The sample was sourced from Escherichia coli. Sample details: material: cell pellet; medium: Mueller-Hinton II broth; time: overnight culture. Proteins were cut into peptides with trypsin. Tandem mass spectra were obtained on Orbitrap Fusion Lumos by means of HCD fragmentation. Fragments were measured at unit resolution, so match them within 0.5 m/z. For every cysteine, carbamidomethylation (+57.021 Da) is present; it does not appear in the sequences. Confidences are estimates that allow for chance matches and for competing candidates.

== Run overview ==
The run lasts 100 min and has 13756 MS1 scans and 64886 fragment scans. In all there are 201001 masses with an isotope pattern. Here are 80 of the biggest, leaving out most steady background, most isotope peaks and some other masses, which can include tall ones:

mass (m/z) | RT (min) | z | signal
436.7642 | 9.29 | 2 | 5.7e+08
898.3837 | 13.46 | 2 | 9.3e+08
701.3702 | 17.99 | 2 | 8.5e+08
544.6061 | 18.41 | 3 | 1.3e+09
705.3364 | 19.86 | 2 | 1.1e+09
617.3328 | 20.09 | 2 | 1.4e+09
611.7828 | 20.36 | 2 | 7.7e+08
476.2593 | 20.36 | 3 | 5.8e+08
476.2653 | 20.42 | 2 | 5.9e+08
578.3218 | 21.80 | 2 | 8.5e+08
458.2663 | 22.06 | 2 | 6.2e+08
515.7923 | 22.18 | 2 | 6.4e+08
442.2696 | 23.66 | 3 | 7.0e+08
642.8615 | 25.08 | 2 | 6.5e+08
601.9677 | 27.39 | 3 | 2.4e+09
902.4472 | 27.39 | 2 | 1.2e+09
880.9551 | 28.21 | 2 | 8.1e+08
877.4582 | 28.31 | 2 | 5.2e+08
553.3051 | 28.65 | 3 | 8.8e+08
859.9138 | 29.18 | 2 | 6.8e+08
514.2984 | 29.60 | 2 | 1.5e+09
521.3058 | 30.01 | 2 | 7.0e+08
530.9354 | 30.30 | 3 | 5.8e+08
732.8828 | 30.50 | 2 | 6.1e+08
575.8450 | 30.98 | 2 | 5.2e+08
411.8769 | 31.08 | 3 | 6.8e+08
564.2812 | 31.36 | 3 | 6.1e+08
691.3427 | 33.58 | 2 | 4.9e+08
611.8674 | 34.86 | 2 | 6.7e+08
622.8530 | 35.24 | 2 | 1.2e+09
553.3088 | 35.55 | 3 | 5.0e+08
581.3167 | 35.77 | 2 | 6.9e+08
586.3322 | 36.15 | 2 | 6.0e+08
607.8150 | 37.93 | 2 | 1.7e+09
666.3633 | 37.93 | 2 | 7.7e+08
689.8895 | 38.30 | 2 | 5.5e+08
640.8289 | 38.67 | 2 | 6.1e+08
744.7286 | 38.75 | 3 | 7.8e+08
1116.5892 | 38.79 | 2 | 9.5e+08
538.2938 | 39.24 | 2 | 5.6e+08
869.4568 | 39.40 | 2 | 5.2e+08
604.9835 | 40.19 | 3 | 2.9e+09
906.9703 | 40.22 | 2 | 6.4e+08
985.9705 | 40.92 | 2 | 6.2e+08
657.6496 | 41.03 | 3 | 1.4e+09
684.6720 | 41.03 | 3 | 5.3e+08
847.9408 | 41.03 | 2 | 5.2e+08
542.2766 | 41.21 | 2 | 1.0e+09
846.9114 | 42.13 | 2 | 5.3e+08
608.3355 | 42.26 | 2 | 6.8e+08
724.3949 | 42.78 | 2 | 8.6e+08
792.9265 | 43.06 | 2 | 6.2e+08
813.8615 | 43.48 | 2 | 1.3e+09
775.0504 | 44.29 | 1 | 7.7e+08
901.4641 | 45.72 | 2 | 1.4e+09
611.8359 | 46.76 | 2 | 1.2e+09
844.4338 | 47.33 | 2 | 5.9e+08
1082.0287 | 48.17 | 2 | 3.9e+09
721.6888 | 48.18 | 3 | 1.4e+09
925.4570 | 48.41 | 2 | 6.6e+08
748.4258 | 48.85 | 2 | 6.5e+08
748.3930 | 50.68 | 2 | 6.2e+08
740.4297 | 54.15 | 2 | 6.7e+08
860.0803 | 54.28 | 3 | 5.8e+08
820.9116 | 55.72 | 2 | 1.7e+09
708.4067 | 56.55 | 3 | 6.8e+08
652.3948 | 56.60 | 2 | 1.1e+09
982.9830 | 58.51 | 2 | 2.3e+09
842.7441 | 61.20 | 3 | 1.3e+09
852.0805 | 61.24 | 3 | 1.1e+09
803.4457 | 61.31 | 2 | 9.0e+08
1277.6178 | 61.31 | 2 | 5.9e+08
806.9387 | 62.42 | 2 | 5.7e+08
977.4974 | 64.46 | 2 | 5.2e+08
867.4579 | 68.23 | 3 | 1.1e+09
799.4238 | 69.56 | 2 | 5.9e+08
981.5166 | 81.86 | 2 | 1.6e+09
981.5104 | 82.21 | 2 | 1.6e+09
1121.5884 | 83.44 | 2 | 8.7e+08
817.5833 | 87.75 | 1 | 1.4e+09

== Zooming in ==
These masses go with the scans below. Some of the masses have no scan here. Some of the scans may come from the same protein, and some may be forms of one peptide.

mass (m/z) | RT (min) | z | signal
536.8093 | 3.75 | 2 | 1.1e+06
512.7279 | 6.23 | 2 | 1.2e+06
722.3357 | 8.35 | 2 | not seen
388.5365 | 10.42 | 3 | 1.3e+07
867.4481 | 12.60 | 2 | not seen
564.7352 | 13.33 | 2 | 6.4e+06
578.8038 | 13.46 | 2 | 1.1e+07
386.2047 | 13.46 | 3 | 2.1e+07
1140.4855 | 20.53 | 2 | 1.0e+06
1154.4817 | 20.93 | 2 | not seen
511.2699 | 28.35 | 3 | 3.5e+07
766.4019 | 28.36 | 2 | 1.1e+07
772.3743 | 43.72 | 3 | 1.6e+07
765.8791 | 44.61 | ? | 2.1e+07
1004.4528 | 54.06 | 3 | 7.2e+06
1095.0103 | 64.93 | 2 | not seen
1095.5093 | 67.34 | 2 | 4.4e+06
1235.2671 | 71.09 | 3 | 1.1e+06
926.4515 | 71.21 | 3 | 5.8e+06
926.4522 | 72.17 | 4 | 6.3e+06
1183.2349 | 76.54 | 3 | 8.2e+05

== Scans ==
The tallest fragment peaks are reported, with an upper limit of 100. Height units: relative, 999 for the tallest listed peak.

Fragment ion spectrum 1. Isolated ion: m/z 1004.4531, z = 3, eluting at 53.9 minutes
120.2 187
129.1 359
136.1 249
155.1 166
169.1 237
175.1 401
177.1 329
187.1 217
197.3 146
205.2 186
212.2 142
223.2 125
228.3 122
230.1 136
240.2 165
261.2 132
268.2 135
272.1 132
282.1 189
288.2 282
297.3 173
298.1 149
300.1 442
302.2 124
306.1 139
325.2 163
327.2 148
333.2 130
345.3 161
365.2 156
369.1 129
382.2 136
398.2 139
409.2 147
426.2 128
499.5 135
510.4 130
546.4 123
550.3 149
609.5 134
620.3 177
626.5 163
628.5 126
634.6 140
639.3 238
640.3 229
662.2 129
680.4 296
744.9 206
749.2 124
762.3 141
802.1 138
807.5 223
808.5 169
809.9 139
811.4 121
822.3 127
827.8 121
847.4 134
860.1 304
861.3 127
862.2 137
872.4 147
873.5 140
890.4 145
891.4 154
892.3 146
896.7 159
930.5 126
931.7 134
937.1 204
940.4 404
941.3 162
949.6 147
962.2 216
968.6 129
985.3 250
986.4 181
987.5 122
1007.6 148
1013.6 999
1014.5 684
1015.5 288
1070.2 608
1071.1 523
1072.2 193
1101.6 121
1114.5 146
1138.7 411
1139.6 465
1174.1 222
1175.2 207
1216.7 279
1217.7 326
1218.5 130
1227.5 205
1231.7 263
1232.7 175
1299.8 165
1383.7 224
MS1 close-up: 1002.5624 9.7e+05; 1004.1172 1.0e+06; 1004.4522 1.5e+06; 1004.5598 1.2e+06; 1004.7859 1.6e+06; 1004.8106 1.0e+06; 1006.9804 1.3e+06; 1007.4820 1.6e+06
ID: GFTQDDAHIFCTEEQIRDEVNGCIR with an M+1 precursor (highly likely, 85%)
Protein: Threonine--tRNA ligase (thrS, Q8XE27)
Fragment annotation: 1013.6 (y16++), 1070.2 (y17++), 1138.7 (y18++), 940.4 (y15++), 175.1 (y1+), 177.1 (a2+), 860.1 (y14++ or y21+++), 288.2 (y2+), 1231.7 (y10+ or y20++), 985.3 (b9+ or y24+++), 1174.1 (y19++), 187.1 (b2-H2O+), 744.9 (y12++), 120.2 (imm F), 205.2 (b2+), 872.4 (b8+), 1114.5 (b10-H2O+), 890.4 (b15++), 306.1 (b3+), 847.4 (y7+)

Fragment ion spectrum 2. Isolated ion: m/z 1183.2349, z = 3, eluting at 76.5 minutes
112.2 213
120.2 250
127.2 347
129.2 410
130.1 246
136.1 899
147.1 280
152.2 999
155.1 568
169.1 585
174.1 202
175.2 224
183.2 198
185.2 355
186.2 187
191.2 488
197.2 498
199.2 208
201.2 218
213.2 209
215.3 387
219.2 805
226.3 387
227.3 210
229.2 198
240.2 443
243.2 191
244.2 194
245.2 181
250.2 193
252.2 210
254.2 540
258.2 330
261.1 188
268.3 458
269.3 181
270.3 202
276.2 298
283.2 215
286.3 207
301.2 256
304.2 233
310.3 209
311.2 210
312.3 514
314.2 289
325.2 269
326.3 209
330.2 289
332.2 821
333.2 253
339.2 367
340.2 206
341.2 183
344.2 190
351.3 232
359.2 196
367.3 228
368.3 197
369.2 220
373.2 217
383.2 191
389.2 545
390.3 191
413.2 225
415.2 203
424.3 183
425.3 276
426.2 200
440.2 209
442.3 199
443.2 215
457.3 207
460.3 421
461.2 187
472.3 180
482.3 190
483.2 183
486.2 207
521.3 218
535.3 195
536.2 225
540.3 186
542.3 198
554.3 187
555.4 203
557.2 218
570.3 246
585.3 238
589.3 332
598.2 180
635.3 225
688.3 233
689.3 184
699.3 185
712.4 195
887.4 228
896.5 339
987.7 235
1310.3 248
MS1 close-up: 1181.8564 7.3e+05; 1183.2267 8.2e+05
ID: M(ox)AIGPVIDN(deam)GFYYDVDLDRTLTQEDVEALEK with an M+1 precursor (more likely than not, 75%); alternatively M(ox)AIGPVIDNGFYYDVDLDRTLTQEDVEALEK with an M+2 precursor (less likely, 10%)
Either deamidation, or the instrument picked a heavier isotope.
Protein: Threonine--tRNA ligase (thrS, Q8XE27)
Fragment annotation (best match): 136.1 (imm Y), 332.2 (b3+), 219.2 (b2+), 389.2 (y3+ or b4+), 191.2 (a2+), 460.3 (y4+), 129.2 (y1-H2O+), 589.3 (y5+), 258.2 (y2-H2O+), 276.2 (y2+), 314.2 (b3-H2O+), 147.1 (y1+), 1310.3 (y22++), 585.3 (b6+), 987.7 (y17++), 688.3 (y6+ or y12++), 304.2 (a3+), 486.2 (b5+), 442.3 (y4-H2O+)

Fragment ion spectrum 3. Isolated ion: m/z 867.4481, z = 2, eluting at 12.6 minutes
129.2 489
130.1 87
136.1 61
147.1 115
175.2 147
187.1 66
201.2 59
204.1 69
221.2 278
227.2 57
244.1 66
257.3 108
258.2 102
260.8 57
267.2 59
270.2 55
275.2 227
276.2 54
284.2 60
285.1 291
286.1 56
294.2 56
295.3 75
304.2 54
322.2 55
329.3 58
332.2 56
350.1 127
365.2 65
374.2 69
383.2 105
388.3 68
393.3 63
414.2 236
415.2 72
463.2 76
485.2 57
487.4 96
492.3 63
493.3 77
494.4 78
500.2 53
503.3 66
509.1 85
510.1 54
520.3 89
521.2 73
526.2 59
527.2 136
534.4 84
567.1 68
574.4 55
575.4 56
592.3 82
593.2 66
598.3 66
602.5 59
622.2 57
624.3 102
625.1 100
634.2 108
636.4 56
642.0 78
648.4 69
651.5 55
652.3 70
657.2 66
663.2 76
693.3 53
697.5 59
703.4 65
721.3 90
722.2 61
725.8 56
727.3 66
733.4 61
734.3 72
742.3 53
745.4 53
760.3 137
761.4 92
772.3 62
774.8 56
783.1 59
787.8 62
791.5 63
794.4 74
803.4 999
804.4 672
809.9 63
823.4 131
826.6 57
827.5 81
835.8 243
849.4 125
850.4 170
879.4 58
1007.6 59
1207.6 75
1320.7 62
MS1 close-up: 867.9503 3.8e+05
ID: M(ox)HELAEKNYDVIKK (almost certain, 99%)
Protein: Threonine--tRNA ligase (thrS, Q8XE27)
Fragment annotation: 129.2 (y1-H2O+), 285.1 (b2+), 414.2 (b3+), 275.2 (y2+), 527.2 (b4+), 147.1 (y1+), 257.3 (y2-H2O+ or a2+), 624.3 (b10++), 487.4 (y4+), 509.1 (b4-H2O+), 1207.6 (y10+), 415.2 (b3+ iso1), 388.3 (y3+), 727.3 (b6+), 598.3 (b5+), 1320.7 (y11+), 136.1 (imm Y), 602.5 (y5+), 1007.6 (y8+), 267.2 (b2-H2O+), 879.4 (y7+)

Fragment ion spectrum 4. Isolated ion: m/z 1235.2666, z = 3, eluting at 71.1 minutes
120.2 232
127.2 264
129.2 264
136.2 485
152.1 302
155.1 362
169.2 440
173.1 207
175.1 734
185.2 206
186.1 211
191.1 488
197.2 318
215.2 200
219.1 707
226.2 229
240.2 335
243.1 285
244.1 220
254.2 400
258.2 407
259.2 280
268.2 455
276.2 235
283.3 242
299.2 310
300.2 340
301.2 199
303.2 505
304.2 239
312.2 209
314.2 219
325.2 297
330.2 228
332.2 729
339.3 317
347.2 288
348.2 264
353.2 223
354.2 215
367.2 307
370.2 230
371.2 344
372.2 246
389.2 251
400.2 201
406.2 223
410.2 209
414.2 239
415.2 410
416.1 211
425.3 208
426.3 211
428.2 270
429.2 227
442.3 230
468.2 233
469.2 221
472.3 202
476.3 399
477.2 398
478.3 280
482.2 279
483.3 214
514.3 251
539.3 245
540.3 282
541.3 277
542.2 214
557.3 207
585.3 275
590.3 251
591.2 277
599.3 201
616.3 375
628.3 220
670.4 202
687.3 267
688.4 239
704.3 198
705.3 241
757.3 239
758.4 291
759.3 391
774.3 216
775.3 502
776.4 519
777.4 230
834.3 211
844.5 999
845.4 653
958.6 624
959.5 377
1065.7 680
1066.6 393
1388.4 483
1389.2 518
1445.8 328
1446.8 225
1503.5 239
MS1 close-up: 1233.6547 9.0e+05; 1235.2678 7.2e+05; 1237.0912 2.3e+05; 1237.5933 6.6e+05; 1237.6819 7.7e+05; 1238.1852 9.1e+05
ID: M(ox)AIGPVIDN(deam)GFYYDVDLDRTLTQEDVEALEKR with an M+1 precursor (highly likely, 90%)
Protein: Threonine--tRNA ligase (thrS, Q8XE27)
Fragment annotation: 844.5 (y7+), 175.1 (y1+), 332.2 (b3+), 219.1 (b2+), 1065.7 (y18++), 845.4 (y7+ iso1), 958.6 (y16++), 303.2 (y2+), 191.1 (a2+), 136.2 (imm Y), 1388.4 (y23++), 616.3 (y5+), 371.2 (b4-H2O+), 1445.8 (y24++), 585.3 (b6+), 389.2 (b4+), 414.2 (y3-H2O+), 1503.5 (y25++), 468.2 (b5-H2O+), 120.2 (imm F), 314.2 (b3-H2O+), 670.4 (a7+), 599.3 (y5-NH3+)

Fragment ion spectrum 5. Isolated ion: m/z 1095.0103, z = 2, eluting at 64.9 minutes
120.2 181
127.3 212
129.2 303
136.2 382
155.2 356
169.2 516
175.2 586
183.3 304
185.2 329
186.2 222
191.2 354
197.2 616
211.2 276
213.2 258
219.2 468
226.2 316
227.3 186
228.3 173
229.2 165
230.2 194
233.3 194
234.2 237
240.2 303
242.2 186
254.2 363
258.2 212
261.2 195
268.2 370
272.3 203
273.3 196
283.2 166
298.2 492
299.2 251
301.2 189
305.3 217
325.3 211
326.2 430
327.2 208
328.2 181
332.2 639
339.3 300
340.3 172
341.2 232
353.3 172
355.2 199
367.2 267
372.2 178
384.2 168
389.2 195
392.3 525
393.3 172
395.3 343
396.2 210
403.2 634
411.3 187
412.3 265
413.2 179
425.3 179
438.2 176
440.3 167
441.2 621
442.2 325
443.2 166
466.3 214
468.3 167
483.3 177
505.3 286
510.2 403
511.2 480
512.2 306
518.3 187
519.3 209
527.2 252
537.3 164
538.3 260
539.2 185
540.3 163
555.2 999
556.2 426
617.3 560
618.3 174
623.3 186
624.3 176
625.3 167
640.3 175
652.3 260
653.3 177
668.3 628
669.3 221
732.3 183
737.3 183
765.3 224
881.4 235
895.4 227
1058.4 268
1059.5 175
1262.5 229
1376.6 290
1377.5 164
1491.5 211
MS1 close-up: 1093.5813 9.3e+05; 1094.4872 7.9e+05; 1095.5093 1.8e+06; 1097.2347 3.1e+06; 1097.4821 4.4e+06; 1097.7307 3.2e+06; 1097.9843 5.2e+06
ID: M(ox)AIGPVIDNGFYYDVDLDR (almost certain, 99%)
Protein: Threonine--tRNA ligase (thrS, Q8XE27)
Fragment annotation: 332.2 (b3+), 403.2 (y3+), 175.2 (y1+), 617.3 (y5+), 219.2 (b2+), 136.2 (imm Y), 191.2 (a2+), 1376.6 (y11+), 1058.4 (y8+), 1262.5 (y10+), 895.4 (y7+), 1491.5 (y12+), 389.2 (b4+), 518.3 (y4+), 732.3 (y6+), 120.2 (imm F), 1059.5 (y8+ iso1), 618.3 (y5+ iso1), 468.3 (b5-H2O+), 1377.5 (y11+ iso1)

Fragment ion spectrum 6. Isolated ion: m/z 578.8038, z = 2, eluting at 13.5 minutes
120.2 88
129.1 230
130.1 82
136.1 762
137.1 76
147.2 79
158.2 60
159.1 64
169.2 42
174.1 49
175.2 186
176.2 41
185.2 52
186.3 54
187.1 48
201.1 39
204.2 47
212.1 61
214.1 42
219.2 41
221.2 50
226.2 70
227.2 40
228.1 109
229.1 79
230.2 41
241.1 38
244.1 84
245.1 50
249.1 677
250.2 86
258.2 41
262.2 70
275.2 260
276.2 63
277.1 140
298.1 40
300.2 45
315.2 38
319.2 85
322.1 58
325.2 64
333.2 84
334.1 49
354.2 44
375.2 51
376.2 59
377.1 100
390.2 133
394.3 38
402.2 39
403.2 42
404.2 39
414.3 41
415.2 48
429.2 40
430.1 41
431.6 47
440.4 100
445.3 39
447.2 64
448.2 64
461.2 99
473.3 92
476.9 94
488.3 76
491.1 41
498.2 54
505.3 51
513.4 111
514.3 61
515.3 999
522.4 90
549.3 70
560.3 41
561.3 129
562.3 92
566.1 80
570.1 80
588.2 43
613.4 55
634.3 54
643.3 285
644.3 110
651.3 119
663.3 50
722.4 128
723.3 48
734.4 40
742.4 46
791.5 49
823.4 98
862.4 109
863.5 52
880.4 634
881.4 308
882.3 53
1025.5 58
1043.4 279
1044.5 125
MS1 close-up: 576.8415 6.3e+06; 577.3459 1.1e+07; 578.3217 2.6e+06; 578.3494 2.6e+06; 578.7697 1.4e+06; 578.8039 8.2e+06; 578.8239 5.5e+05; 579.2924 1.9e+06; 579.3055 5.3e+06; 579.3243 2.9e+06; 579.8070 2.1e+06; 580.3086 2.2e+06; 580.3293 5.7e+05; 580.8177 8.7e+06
ID: IYGTAW(kyn)ADKK (highly likely, 85%)
Protein: Threonine--tRNA ligase (thrS, Q8XE27)
Fragment annotation: 136.1 (imm Y), 249.1 (a2+), 880.4 (y8+), 881.4 (y8+ iso1), 1043.4 (y9+), 275.2 (y2+), 129.1 (y1-H2O+), 277.1 (b2+), 390.2 (y3+), 722.4 (y6+), 1044.5 (y9+ iso1), 651.3 (y5+), 513.4 (y9-H2O++), 862.4 (y8-H2O+), 461.2 (y4+), 823.4 (y7+), 522.4 (y9++), 147.2 (y1+), 488.3 (b5-H2O+), 1025.5 (y9-H2O+), 634.3 (y5-NH3+), 723.3 (y6+ iso1), 258.2 (y2-NH3+)

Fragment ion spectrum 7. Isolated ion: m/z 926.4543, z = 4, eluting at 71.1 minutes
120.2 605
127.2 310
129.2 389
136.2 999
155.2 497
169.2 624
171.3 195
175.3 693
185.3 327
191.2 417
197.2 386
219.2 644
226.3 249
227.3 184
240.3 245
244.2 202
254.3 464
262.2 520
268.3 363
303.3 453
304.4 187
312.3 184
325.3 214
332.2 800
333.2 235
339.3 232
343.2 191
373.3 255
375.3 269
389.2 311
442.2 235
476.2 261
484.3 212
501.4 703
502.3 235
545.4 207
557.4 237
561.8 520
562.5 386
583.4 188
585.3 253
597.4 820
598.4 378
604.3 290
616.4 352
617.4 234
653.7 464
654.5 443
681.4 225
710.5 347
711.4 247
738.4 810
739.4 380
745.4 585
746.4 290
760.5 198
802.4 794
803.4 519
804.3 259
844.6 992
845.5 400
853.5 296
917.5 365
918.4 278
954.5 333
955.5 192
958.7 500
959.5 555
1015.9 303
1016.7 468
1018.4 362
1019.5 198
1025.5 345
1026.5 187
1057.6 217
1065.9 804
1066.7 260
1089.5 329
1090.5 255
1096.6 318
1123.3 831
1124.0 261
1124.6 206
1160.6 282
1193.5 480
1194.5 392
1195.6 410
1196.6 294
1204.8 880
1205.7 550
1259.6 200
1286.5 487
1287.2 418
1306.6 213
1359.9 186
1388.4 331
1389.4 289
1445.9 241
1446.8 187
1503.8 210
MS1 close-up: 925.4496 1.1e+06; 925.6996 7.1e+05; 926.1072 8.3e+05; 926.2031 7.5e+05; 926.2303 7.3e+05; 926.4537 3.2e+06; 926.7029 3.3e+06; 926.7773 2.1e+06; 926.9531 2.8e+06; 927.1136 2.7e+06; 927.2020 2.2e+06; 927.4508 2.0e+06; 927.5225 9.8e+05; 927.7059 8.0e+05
Relative to scan 5, this peptide measures about 1513.78 Da heavier. Recurring here: that scan's b2+, b3+, b4+ and y1+.
ID: M(ox)AIGPVIDN(deam)GFYYDVDLDRTLTQEDVEALEKR (about even, 60%); alternatively M(ox)AIGPVIDNGFYYDVDLDRTLTQEDVEALEKR with an M+1 precursor (less likely, 25%); alternatively M(ox)AIGPVIDNGFYYDVDLDRTLTQ(deam)EDVEALEKR (less likely, 10%)
Protein: Threonine--tRNA ligase (thrS, Q8XE27)
Fragment annotation (best match): 136.2 (imm Y), 844.6 (y7+), 1204.8 (y20++), 1123.3 (y19++), 1065.9 (y18++), 332.2 (b3+), 175.3 (y1+), 219.2 (b2+), 120.2 (imm F), 745.4 (y6+), 959.5 (y8+), 958.7 (y16++), 1286.5 (y21++), 303.3 (y2+), 191.2 (a2+), 845.5 (y7+ iso1), 616.4 (y5+), 1388.4 (y23++), 389.2 (b4+), 746.4 (y6+ iso1), 373.3 (y6++), 585.3 (b6+), 1445.9 (y24++), 557.4 (a6+), 545.4 (y4+), 1124.6 (y29+++), 1359.9 (y22++)

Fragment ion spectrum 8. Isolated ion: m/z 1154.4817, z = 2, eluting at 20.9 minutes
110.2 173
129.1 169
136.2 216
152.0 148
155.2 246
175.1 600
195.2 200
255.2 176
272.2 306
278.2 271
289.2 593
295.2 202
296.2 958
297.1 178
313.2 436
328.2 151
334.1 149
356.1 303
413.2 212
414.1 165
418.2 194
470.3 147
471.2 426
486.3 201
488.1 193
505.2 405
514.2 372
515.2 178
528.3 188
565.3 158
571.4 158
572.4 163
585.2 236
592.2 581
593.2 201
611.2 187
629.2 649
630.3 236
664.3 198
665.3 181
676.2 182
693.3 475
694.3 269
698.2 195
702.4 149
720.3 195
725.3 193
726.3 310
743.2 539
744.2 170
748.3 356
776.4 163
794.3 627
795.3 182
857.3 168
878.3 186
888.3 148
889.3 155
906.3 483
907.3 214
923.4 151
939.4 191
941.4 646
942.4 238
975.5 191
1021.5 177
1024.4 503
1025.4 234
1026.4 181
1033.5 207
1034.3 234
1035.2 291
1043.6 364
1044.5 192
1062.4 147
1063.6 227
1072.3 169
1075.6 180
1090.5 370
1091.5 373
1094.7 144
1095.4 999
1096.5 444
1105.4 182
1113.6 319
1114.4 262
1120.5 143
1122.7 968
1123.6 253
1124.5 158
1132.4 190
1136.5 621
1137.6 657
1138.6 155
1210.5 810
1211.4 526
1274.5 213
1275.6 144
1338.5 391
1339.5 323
ID: TGHW(diox)DNYKDAM(ox)FTTSSENR (highly likely, 90%)
Protein: Threonine--tRNA ligase (thrS, Q8XE27)
Fragment annotation: 296.2 (b3+), 629.2 (b5+), 941.4 (y8+), 794.3 (y7+), 175.1 (y1+), 289.2 (y2+), 592.2 (y5+), 743.2 (b6+), 906.3 (b7+), 693.3 (y6+), 505.2 (y4+), 514.2 (b4+), 726.3 (b6-NH3+), 694.3 (y6+ iso1), 942.4 (y8+ iso1), 630.3 (b5+ iso1), 1034.3 (b8+), 136.2 (imm Y), 907.3 (b7+ iso1), 1274.5 (y11+), 593.2 (y5+ iso1), 418.2 (y3+), 488.1 (y4-NH3+), 725.3 (b6-H2O+), 1132.4 (b9-NH3+), 611.2 (b5-H2O+), 878.3 (a7+), 795.3 (y7+ iso1), 1075.6 (y17++), 110.2 (imm H), 744.2 (b6+ iso1), 923.4 (y8-H2O+), 888.3 (b7-H2O+), 1275.6 (y11+ iso1)

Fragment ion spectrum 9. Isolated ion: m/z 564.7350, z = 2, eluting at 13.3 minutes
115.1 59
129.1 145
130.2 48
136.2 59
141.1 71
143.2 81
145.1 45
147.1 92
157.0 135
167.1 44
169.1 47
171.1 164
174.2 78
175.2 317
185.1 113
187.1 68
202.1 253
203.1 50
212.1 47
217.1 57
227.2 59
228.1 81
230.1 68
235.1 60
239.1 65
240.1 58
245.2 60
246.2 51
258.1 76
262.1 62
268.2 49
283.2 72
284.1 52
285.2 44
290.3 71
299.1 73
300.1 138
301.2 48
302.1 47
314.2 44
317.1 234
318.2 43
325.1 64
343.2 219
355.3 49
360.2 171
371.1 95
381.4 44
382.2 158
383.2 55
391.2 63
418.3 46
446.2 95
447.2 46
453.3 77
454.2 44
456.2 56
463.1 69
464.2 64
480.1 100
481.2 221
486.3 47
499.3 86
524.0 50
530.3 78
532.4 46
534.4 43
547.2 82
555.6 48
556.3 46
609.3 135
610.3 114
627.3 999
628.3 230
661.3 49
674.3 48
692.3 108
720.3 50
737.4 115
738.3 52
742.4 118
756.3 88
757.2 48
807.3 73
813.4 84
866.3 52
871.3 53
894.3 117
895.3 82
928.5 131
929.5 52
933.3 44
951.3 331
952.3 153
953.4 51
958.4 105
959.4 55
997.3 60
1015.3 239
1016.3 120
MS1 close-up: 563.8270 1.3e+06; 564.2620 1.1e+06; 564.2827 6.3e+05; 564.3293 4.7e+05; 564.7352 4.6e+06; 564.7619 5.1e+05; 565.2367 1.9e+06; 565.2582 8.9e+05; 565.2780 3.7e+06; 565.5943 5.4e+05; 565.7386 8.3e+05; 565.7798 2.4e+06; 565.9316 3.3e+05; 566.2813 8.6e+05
ID: IGSDEM(ox)W(kyn)DR (highly likely, 90%)
Protein: Threonine--tRNA ligase (thrS, Q8XE27)
Fragment annotation: 627.3 (y4+), 175.2 (y1+), 1015.3 (y8+), 628.3 (y4+ iso1), 171.1 (b2+), 609.3 (y4-H2O+), 157.0 (y1-H2O+), 1016.3 (y8+ iso1), 958.4 (y7+), 480.1 (y3+), 756.3 (y5+), 143.2 (a2+), 258.1 (b3+), 290.3 (y2+), 230.1 (a3+), 959.4 (y7+ iso1), 871.3 (y6+), 355.3 (b4-H2O+), 757.2 (y5+ iso1)

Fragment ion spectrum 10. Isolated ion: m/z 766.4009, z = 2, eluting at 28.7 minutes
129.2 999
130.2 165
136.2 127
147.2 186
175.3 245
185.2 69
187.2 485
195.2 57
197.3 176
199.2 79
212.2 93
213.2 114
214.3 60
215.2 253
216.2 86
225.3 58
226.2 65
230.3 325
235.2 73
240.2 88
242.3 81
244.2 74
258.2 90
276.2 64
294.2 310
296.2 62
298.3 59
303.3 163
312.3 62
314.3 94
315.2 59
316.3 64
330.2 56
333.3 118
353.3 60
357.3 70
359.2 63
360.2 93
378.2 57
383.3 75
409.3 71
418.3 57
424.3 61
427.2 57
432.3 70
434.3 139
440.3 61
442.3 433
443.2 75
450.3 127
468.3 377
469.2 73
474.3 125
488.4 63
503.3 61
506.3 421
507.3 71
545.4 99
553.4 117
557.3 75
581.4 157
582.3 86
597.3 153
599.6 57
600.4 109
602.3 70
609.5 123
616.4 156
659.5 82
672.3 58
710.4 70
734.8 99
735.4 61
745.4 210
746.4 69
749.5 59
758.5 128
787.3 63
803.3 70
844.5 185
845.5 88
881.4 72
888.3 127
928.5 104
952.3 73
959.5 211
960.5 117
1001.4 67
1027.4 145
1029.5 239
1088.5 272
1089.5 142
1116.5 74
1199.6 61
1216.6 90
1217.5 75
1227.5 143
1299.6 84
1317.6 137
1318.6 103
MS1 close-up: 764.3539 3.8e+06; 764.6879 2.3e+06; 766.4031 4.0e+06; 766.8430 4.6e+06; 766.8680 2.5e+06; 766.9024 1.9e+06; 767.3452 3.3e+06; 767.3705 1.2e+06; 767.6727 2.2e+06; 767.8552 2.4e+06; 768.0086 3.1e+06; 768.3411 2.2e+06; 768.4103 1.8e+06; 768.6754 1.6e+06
ID: TLTQEDVEALEKR (almost certain, 99%)
Protein: Threonine--tRNA ligase (thrS, Q8XE27)
Fragment annotation: 187.2 (a2+), 1088.5 (y9+), 215.2 (b2+), 175.3 (y1+), 959.5 (y8+), 745.4 (y6+), 844.5 (y7+), 303.3 (y2+), 616.4 (y5+), 1089.5 (y9+ iso1), 1317.6 (y11+), 960.5 (y8+ iso1), 1318.6 (y11+ iso1), 545.4 (y4+ or a5+), 1216.6 (y10+), 845.5 (y7+ iso1), 659.5 (y11++), 1217.5 (y10+ iso1), 432.3 (y3+), 746.4 (y6+ iso1), 316.3 (b3+), 787.3 (b7+), 1199.6 (y10-NH3+), 298.3 (b3-H2O+), 427.2 (b4-NH3+)

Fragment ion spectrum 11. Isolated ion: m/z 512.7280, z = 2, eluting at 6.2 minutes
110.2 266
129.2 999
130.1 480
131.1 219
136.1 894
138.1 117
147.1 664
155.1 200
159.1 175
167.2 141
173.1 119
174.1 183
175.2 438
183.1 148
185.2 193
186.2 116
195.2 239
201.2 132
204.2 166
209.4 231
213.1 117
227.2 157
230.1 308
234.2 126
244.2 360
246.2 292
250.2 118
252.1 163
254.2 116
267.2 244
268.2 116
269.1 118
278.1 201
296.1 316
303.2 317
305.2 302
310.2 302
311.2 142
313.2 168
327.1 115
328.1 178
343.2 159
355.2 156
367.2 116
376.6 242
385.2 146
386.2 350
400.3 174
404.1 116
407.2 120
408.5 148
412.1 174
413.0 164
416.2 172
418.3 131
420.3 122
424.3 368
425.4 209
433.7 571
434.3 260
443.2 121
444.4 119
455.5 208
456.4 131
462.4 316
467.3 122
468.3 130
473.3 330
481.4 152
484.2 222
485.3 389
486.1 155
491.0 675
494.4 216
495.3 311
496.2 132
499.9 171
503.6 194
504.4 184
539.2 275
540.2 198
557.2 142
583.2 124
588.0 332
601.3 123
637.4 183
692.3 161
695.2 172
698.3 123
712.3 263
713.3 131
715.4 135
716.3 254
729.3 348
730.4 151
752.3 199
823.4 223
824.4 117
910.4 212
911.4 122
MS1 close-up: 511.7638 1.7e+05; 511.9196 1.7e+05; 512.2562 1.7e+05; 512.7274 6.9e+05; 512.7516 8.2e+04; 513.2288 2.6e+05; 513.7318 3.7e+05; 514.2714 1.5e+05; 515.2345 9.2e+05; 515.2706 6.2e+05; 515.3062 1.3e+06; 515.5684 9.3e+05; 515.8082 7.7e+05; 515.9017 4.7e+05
ID: TGHW(kyn)DNYK (highly likely, 90%)
Protein: Threonine--tRNA ligase (thrS, Q8XE27)
Fragment annotation: 129.2 (y1-H2O+), 136.1 (imm Y), 147.1 (y1+), 433.7 (y6++), 424.3 (y3+), 729.3 (y5+), 296.1 (b3+), 462.4 (y7++), 310.2 (y2+), 539.2 (y4+), 110.2 (imm H), 712.3 (y5-NH3+), 278.1 (b3-H2O+), 159.1 (b2+), 730.4 (y5+ iso1), 715.4 (b6+), 713.3 (y5-NH3+ iso1), 583.2 (b5-H2O+), 601.3 (b5+)

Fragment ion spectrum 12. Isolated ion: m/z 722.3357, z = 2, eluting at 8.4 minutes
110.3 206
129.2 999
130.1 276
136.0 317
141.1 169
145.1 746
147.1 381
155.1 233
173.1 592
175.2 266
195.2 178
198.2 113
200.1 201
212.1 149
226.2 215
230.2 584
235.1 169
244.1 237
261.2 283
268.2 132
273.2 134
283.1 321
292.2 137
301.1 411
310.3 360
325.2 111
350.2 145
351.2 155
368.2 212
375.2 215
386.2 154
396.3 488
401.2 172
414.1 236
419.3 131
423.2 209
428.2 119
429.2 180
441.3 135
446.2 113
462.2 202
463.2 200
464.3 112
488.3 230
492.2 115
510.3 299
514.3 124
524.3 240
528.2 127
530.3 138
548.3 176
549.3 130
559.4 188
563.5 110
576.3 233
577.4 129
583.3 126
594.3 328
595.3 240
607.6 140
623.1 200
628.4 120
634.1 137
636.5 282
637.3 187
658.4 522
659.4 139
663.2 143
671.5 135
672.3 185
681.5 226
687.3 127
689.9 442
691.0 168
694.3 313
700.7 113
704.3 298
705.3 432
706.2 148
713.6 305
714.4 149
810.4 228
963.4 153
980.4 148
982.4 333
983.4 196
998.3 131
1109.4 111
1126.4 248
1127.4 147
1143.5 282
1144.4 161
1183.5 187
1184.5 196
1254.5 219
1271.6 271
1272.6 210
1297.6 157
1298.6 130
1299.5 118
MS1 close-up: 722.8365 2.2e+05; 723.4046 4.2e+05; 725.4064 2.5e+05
ID: TAGAYW(kyn)RGDSNNK (highly likely, 85%)
Protein: Threonine--tRNA ligase (thrS, Q8XE27)
Fragment annotation: 129.2 (y1-H2O+), 145.1 (a2+), 173.1 (b2+), 230.2 (b3+), 301.1 (b4+), 147.1 (y1+), 982.4 (b9+), 283.1 (b4-H2O+), 136.0 (imm Y), 713.6 (p-H2O++), 261.2 (y2+), 1143.5 (y9+), 636.5 (y11++), 1271.6 (y11+), 155.1 (b2-H2O+), 810.4 (b7+), 375.2 (y3+), 1272.6 (y11+ iso1), 462.2 (y4+), 983.4 (b9+ iso1), 1183.5 (b11+), 1144.4 (y9+ iso1), 1297.6 (b12+), 212.1 (b3-H2O+), 980.4 (y8+), 273.2 (a4+), 1298.6 (b12+ iso1), 446.2 (b5-H2O+)

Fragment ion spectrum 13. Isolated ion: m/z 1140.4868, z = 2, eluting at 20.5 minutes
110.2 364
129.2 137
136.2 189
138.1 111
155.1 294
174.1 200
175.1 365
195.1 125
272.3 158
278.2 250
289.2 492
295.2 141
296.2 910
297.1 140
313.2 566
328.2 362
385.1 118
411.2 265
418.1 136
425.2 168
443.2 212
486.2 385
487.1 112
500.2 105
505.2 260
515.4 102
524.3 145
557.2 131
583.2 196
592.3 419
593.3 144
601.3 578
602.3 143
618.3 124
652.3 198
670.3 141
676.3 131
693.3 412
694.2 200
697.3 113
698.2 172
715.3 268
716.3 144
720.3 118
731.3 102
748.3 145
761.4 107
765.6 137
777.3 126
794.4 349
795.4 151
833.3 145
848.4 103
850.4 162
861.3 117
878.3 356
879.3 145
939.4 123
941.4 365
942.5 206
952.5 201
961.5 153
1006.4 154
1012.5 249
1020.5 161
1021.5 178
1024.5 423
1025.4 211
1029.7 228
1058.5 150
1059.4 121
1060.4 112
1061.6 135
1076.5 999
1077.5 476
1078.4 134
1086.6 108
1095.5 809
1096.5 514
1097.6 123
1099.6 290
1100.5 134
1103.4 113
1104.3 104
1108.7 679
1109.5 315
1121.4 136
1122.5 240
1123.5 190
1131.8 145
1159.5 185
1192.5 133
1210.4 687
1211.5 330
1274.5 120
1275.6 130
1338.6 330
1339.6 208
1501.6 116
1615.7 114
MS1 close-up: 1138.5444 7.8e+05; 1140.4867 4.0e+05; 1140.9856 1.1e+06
Relative to scan 8, this peptide measures about 27.99 Da lighter. The peaks in common include that scan's y2+, y3+, y4+, y5+, y6+, y7+, y8+ and y11+. Moved by the same mass: scan 8's b4+ to 486.2, b5+ to 601.3, b6+ to 715.3, b7+ to 878.3, b8+ to 1006.4.
ID: TGHW(kyn)DNYKDAM(ox)FTTSSENR (highly likely, 90%)
Protein: Threonine--tRNA ligase (thrS, Q8XE27)
Fragment annotation: 296.2 (b3+), 601.3 (b5+), 289.2 (y2+), 592.3 (y5+), 693.3 (y6+), 486.2 (b4+), 175.1 (y1+), 941.4 (y8+), 110.2 (imm H), 878.3 (b7+), 794.4 (y7+), 715.3 (b6+), 505.2 (y4+), 278.2 (b3-H2O+), 942.5 (y8+ iso1), 694.2 (y6+ iso1), 583.2 (b5-H2O+), 136.2 (imm Y), 1159.5 (y10+), 698.2 (b6-NH3+), 850.4 (a7+), 1006.4 (b8+), 795.4 (y7+ iso1), 1131.8 (p-H2O++), 879.3 (b7+ iso1), 716.3 (b6+ iso1), 593.3 (y5+ iso1), 602.3 (b5+ iso1), 418.1 (y3+), 1121.4 (b9+), 1061.6 (y17++), 1192.5 (b10+), 676.3 (y6-NH3+), 777.3 (y7-NH3+), 1274.5 (y11+), 861.3 (b7-NH3+), 1103.4 (b9-H2O+), 697.3 (b6-H2O+), 487.1 (b4+ iso1)

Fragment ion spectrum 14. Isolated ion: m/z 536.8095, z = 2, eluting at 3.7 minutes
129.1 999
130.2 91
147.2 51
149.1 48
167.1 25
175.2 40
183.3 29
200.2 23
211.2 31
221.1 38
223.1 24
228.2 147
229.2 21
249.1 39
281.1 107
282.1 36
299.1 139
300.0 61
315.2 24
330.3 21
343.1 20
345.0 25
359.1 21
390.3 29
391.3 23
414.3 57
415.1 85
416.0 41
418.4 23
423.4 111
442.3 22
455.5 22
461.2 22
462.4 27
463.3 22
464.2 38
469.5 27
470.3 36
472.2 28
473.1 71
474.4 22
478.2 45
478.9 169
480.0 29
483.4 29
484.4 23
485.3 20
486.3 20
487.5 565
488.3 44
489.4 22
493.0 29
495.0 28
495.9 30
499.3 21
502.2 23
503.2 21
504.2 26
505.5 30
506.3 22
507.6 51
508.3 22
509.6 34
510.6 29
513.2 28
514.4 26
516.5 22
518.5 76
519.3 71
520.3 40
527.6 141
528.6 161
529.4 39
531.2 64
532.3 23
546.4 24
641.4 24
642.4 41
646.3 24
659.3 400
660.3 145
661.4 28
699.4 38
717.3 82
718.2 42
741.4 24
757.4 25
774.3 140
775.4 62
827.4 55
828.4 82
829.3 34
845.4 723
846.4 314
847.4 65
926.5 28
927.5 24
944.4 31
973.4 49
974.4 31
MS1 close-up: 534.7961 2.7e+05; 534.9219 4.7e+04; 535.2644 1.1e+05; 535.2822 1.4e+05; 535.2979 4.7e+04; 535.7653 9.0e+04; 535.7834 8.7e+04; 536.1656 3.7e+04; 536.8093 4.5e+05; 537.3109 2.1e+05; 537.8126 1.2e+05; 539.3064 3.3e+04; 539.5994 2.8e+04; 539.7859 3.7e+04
ID: VKADLRNEK (almost certain, 99%)
Protein: Threonine--tRNA ligase (thrS, Q8XE27)
Fragment annotation: 129.1 (y1-H2O+), 845.4 (y7+), 487.5 (y8++), 659.3 (y5+), 846.4 (y7+ iso1), 528.6 (p-NH3++), 228.2 (b2+), 660.3 (y5+ iso1), 527.6 (p-H2O++), 774.3 (y6+), 299.1 (b3+), 423.4 (y7++), 281.1 (b3-H2O+), 828.4 (y7-NH3+), 775.4 (y6+ iso1), 827.4 (y7-H2O+), 147.2 (y1+), 973.4 (y8+), 642.4 (y5-NH3+), 829.3 (y7-NH3+ iso1), 974.4 (y8+ iso1), 390.3 (y3+), 926.5 (b8+), 757.4 (y6-NH3+), 200.2 (a2+)

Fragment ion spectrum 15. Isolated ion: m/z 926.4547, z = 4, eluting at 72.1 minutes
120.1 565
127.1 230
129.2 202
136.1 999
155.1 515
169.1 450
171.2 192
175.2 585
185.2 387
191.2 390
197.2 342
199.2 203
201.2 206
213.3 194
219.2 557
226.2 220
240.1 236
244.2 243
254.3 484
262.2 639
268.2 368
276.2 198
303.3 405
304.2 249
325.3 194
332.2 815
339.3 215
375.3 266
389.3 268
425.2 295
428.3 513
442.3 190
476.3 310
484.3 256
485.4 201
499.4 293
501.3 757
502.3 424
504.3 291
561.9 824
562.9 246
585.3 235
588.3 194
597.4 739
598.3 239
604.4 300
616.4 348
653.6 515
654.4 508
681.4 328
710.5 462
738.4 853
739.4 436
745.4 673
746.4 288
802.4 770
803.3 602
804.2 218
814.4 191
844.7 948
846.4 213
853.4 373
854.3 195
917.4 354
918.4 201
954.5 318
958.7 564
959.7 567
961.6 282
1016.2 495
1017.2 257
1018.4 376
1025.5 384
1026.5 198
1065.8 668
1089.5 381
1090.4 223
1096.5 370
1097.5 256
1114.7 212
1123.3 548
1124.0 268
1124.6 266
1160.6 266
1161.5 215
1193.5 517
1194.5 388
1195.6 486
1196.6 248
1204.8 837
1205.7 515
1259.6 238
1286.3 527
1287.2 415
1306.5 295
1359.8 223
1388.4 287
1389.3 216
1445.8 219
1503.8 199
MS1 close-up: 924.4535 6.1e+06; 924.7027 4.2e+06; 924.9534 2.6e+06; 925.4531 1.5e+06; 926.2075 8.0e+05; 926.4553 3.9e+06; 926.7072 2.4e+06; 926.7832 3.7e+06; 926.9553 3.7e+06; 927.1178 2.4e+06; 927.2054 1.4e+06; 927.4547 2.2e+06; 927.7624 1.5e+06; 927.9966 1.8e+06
Compared with scan 5, the neutral mass is about 1513.78 Da heavier. Shared peaks include that scan's b2+, b3+, b4+ and y1+.
ID: M(ox)AIGPVIDN(deam)GFYYDVDLDRTLTQEDVEALEKR (more likely than not, 70%); alternatively M(ox)AIGPVIDNGFYYDVDLDRTLTQEDVEALEKR with an M+1 precursor (less likely, 30%)
Protein: Threonine--tRNA ligase (thrS, Q8XE27)
Fragment annotation (best match): 136.1 (imm Y), 844.7 (y7+), 1204.8 (y20++), 332.2 (b3+), 745.4 (y6+), 1065.8 (y18++), 175.2 (y1+), 959.7 (y8+), 958.7 (y16++), 219.2 (b2+), 1123.3 (y19++), 1286.3 (y21++), 1193.5 (b21++), 1016.2 (y17++), 303.3 (y2+), 191.2 (a2+), 616.4 (y5+), 746.4 (y6+ iso1), 1388.4 (y23++), 389.3 (b4+), 585.3 (b6+), 1359.8 (y22++), 1445.8 (y24++), 201.2 (b2-H2O+)

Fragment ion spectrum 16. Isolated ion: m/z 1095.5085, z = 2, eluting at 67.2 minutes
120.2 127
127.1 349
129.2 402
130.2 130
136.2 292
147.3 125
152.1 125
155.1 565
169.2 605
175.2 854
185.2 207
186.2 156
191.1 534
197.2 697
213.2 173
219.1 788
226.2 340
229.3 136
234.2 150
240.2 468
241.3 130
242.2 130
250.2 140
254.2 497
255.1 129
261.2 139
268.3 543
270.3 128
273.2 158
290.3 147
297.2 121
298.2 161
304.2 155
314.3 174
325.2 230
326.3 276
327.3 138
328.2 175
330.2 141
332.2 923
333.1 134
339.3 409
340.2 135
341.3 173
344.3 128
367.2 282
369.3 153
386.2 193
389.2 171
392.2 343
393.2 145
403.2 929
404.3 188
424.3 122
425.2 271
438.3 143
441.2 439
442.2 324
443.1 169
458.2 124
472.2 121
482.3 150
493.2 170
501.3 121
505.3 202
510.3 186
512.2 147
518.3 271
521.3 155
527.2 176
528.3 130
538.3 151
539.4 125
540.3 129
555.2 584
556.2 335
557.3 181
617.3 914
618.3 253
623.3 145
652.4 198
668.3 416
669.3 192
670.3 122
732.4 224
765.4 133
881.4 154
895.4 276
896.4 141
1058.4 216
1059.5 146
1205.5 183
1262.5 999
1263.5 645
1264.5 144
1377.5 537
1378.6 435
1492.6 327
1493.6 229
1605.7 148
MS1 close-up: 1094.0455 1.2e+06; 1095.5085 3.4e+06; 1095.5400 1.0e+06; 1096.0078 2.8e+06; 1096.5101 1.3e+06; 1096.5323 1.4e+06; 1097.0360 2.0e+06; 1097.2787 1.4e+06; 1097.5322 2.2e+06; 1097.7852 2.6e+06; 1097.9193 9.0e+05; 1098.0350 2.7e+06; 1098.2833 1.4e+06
Against scan 5, the neutral mass is about 1.00 Da heavier. The peaks in common include that scan's y1+, y3+, y4+, y5+, y6+, y7+, y8+ and y10+.
ID: M(ox)AIGPVIDN(deam)GFYYDVDLDR (highly likely, 90%)
Protein: Threonine--tRNA ligase (thrS, Q8XE27)
Fragment annotation: 1262.5 (y10+), 403.2 (y3+), 332.2 (b3+), 617.3 (y5+), 175.2 (y1+), 219.1 (b2+), 1263.5 (y10+ iso1), 1377.5 (y11+), 191.1 (a2+), 1378.6 (y11+ iso1), 1492.6 (y12+), 136.2 (imm Y), 895.4 (y7+), 518.3 (y4+), 618.3 (y5+ iso1), 1493.6 (y12+ iso1), 732.4 (y6+), 1058.4 (y8+), 386.2 (y3-NH3+), 404.3 (y3+ iso1), 1205.5 (y9+), 389.2 (b4+), 304.2 (a3+), 1605.7 (y13+), 1059.5 (y8+ iso1), 896.4 (y7+ iso1), 120.2 (imm F), 458.2 (a5+), 501.3 (y4-NH3+)

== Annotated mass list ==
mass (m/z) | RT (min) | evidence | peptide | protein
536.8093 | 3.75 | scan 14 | VKADLRNEK | thrS
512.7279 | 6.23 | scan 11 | TGHW(kyn)DNYK | thrS
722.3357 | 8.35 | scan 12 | TAGAYW(kyn)RGDSNNK | thrS
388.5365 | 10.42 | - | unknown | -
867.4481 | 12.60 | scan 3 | M(ox)HELAEKNYDVIKK | thrS
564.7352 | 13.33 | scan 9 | IGSDEM(ox)W(kyn)DR | thrS
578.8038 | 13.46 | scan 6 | IYGTAW(kyn)ADKK | thrS
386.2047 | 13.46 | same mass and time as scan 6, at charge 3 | IYGTAW(kyn)ADKK | thrS
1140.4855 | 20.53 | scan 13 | TGHW(kyn)DNYKDAM(ox)FTTSSENR | thrS
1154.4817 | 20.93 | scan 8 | TGHW(diox)DNYKDAM(ox)FTTSSENR | thrS
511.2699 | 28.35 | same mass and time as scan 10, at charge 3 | TLTQEDVEALEKR | thrS
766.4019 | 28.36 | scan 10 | TLTQEDVEALEKR | thrS
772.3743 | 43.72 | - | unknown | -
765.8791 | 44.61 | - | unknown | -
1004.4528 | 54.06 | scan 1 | GFTQDDAHIFCTEEQIRDEVNGCIR with an M+1 precursor | thrS
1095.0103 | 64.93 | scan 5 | M(ox)AIGPVIDNGFYYDVDLDR | thrS
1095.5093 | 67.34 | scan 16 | M(ox)AIGPVIDN(deam)GFYYDVDLDR | thrS
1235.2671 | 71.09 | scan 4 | M(ox)AIGPVIDN(deam)GFYYDVDLDRTLTQEDVEALEKR with an M+1 precursor | thrS
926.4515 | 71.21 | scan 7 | M(ox)AIGPVIDN(deam)GFYYDVDLDRTLTQEDVEALEKR (modification uncertain) | thrS
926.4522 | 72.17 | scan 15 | M(ox)AIGPVIDN(deam)GFYYDVDLDRTLTQEDVEALEKR (modification uncertain) | thrS
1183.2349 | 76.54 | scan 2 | M(ox)AIGPVIDN(deam)GFYYDVDLDRTLTQEDVEALEK with an M+1 precursor (uncertain) | thrS

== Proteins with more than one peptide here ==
- Scans 1, 2, 3, 4, 5, 6, 7, 8, 9, 10, 11, 12, 13, 14, 15 and 16: 12 peptides of Threonine--tRNA ligase (thrS, Q8XE27). These scans cover residues 92-137, 201-213, 218-227, 307-325, 378-402, 428-436 and 569-577 of its 642 residues.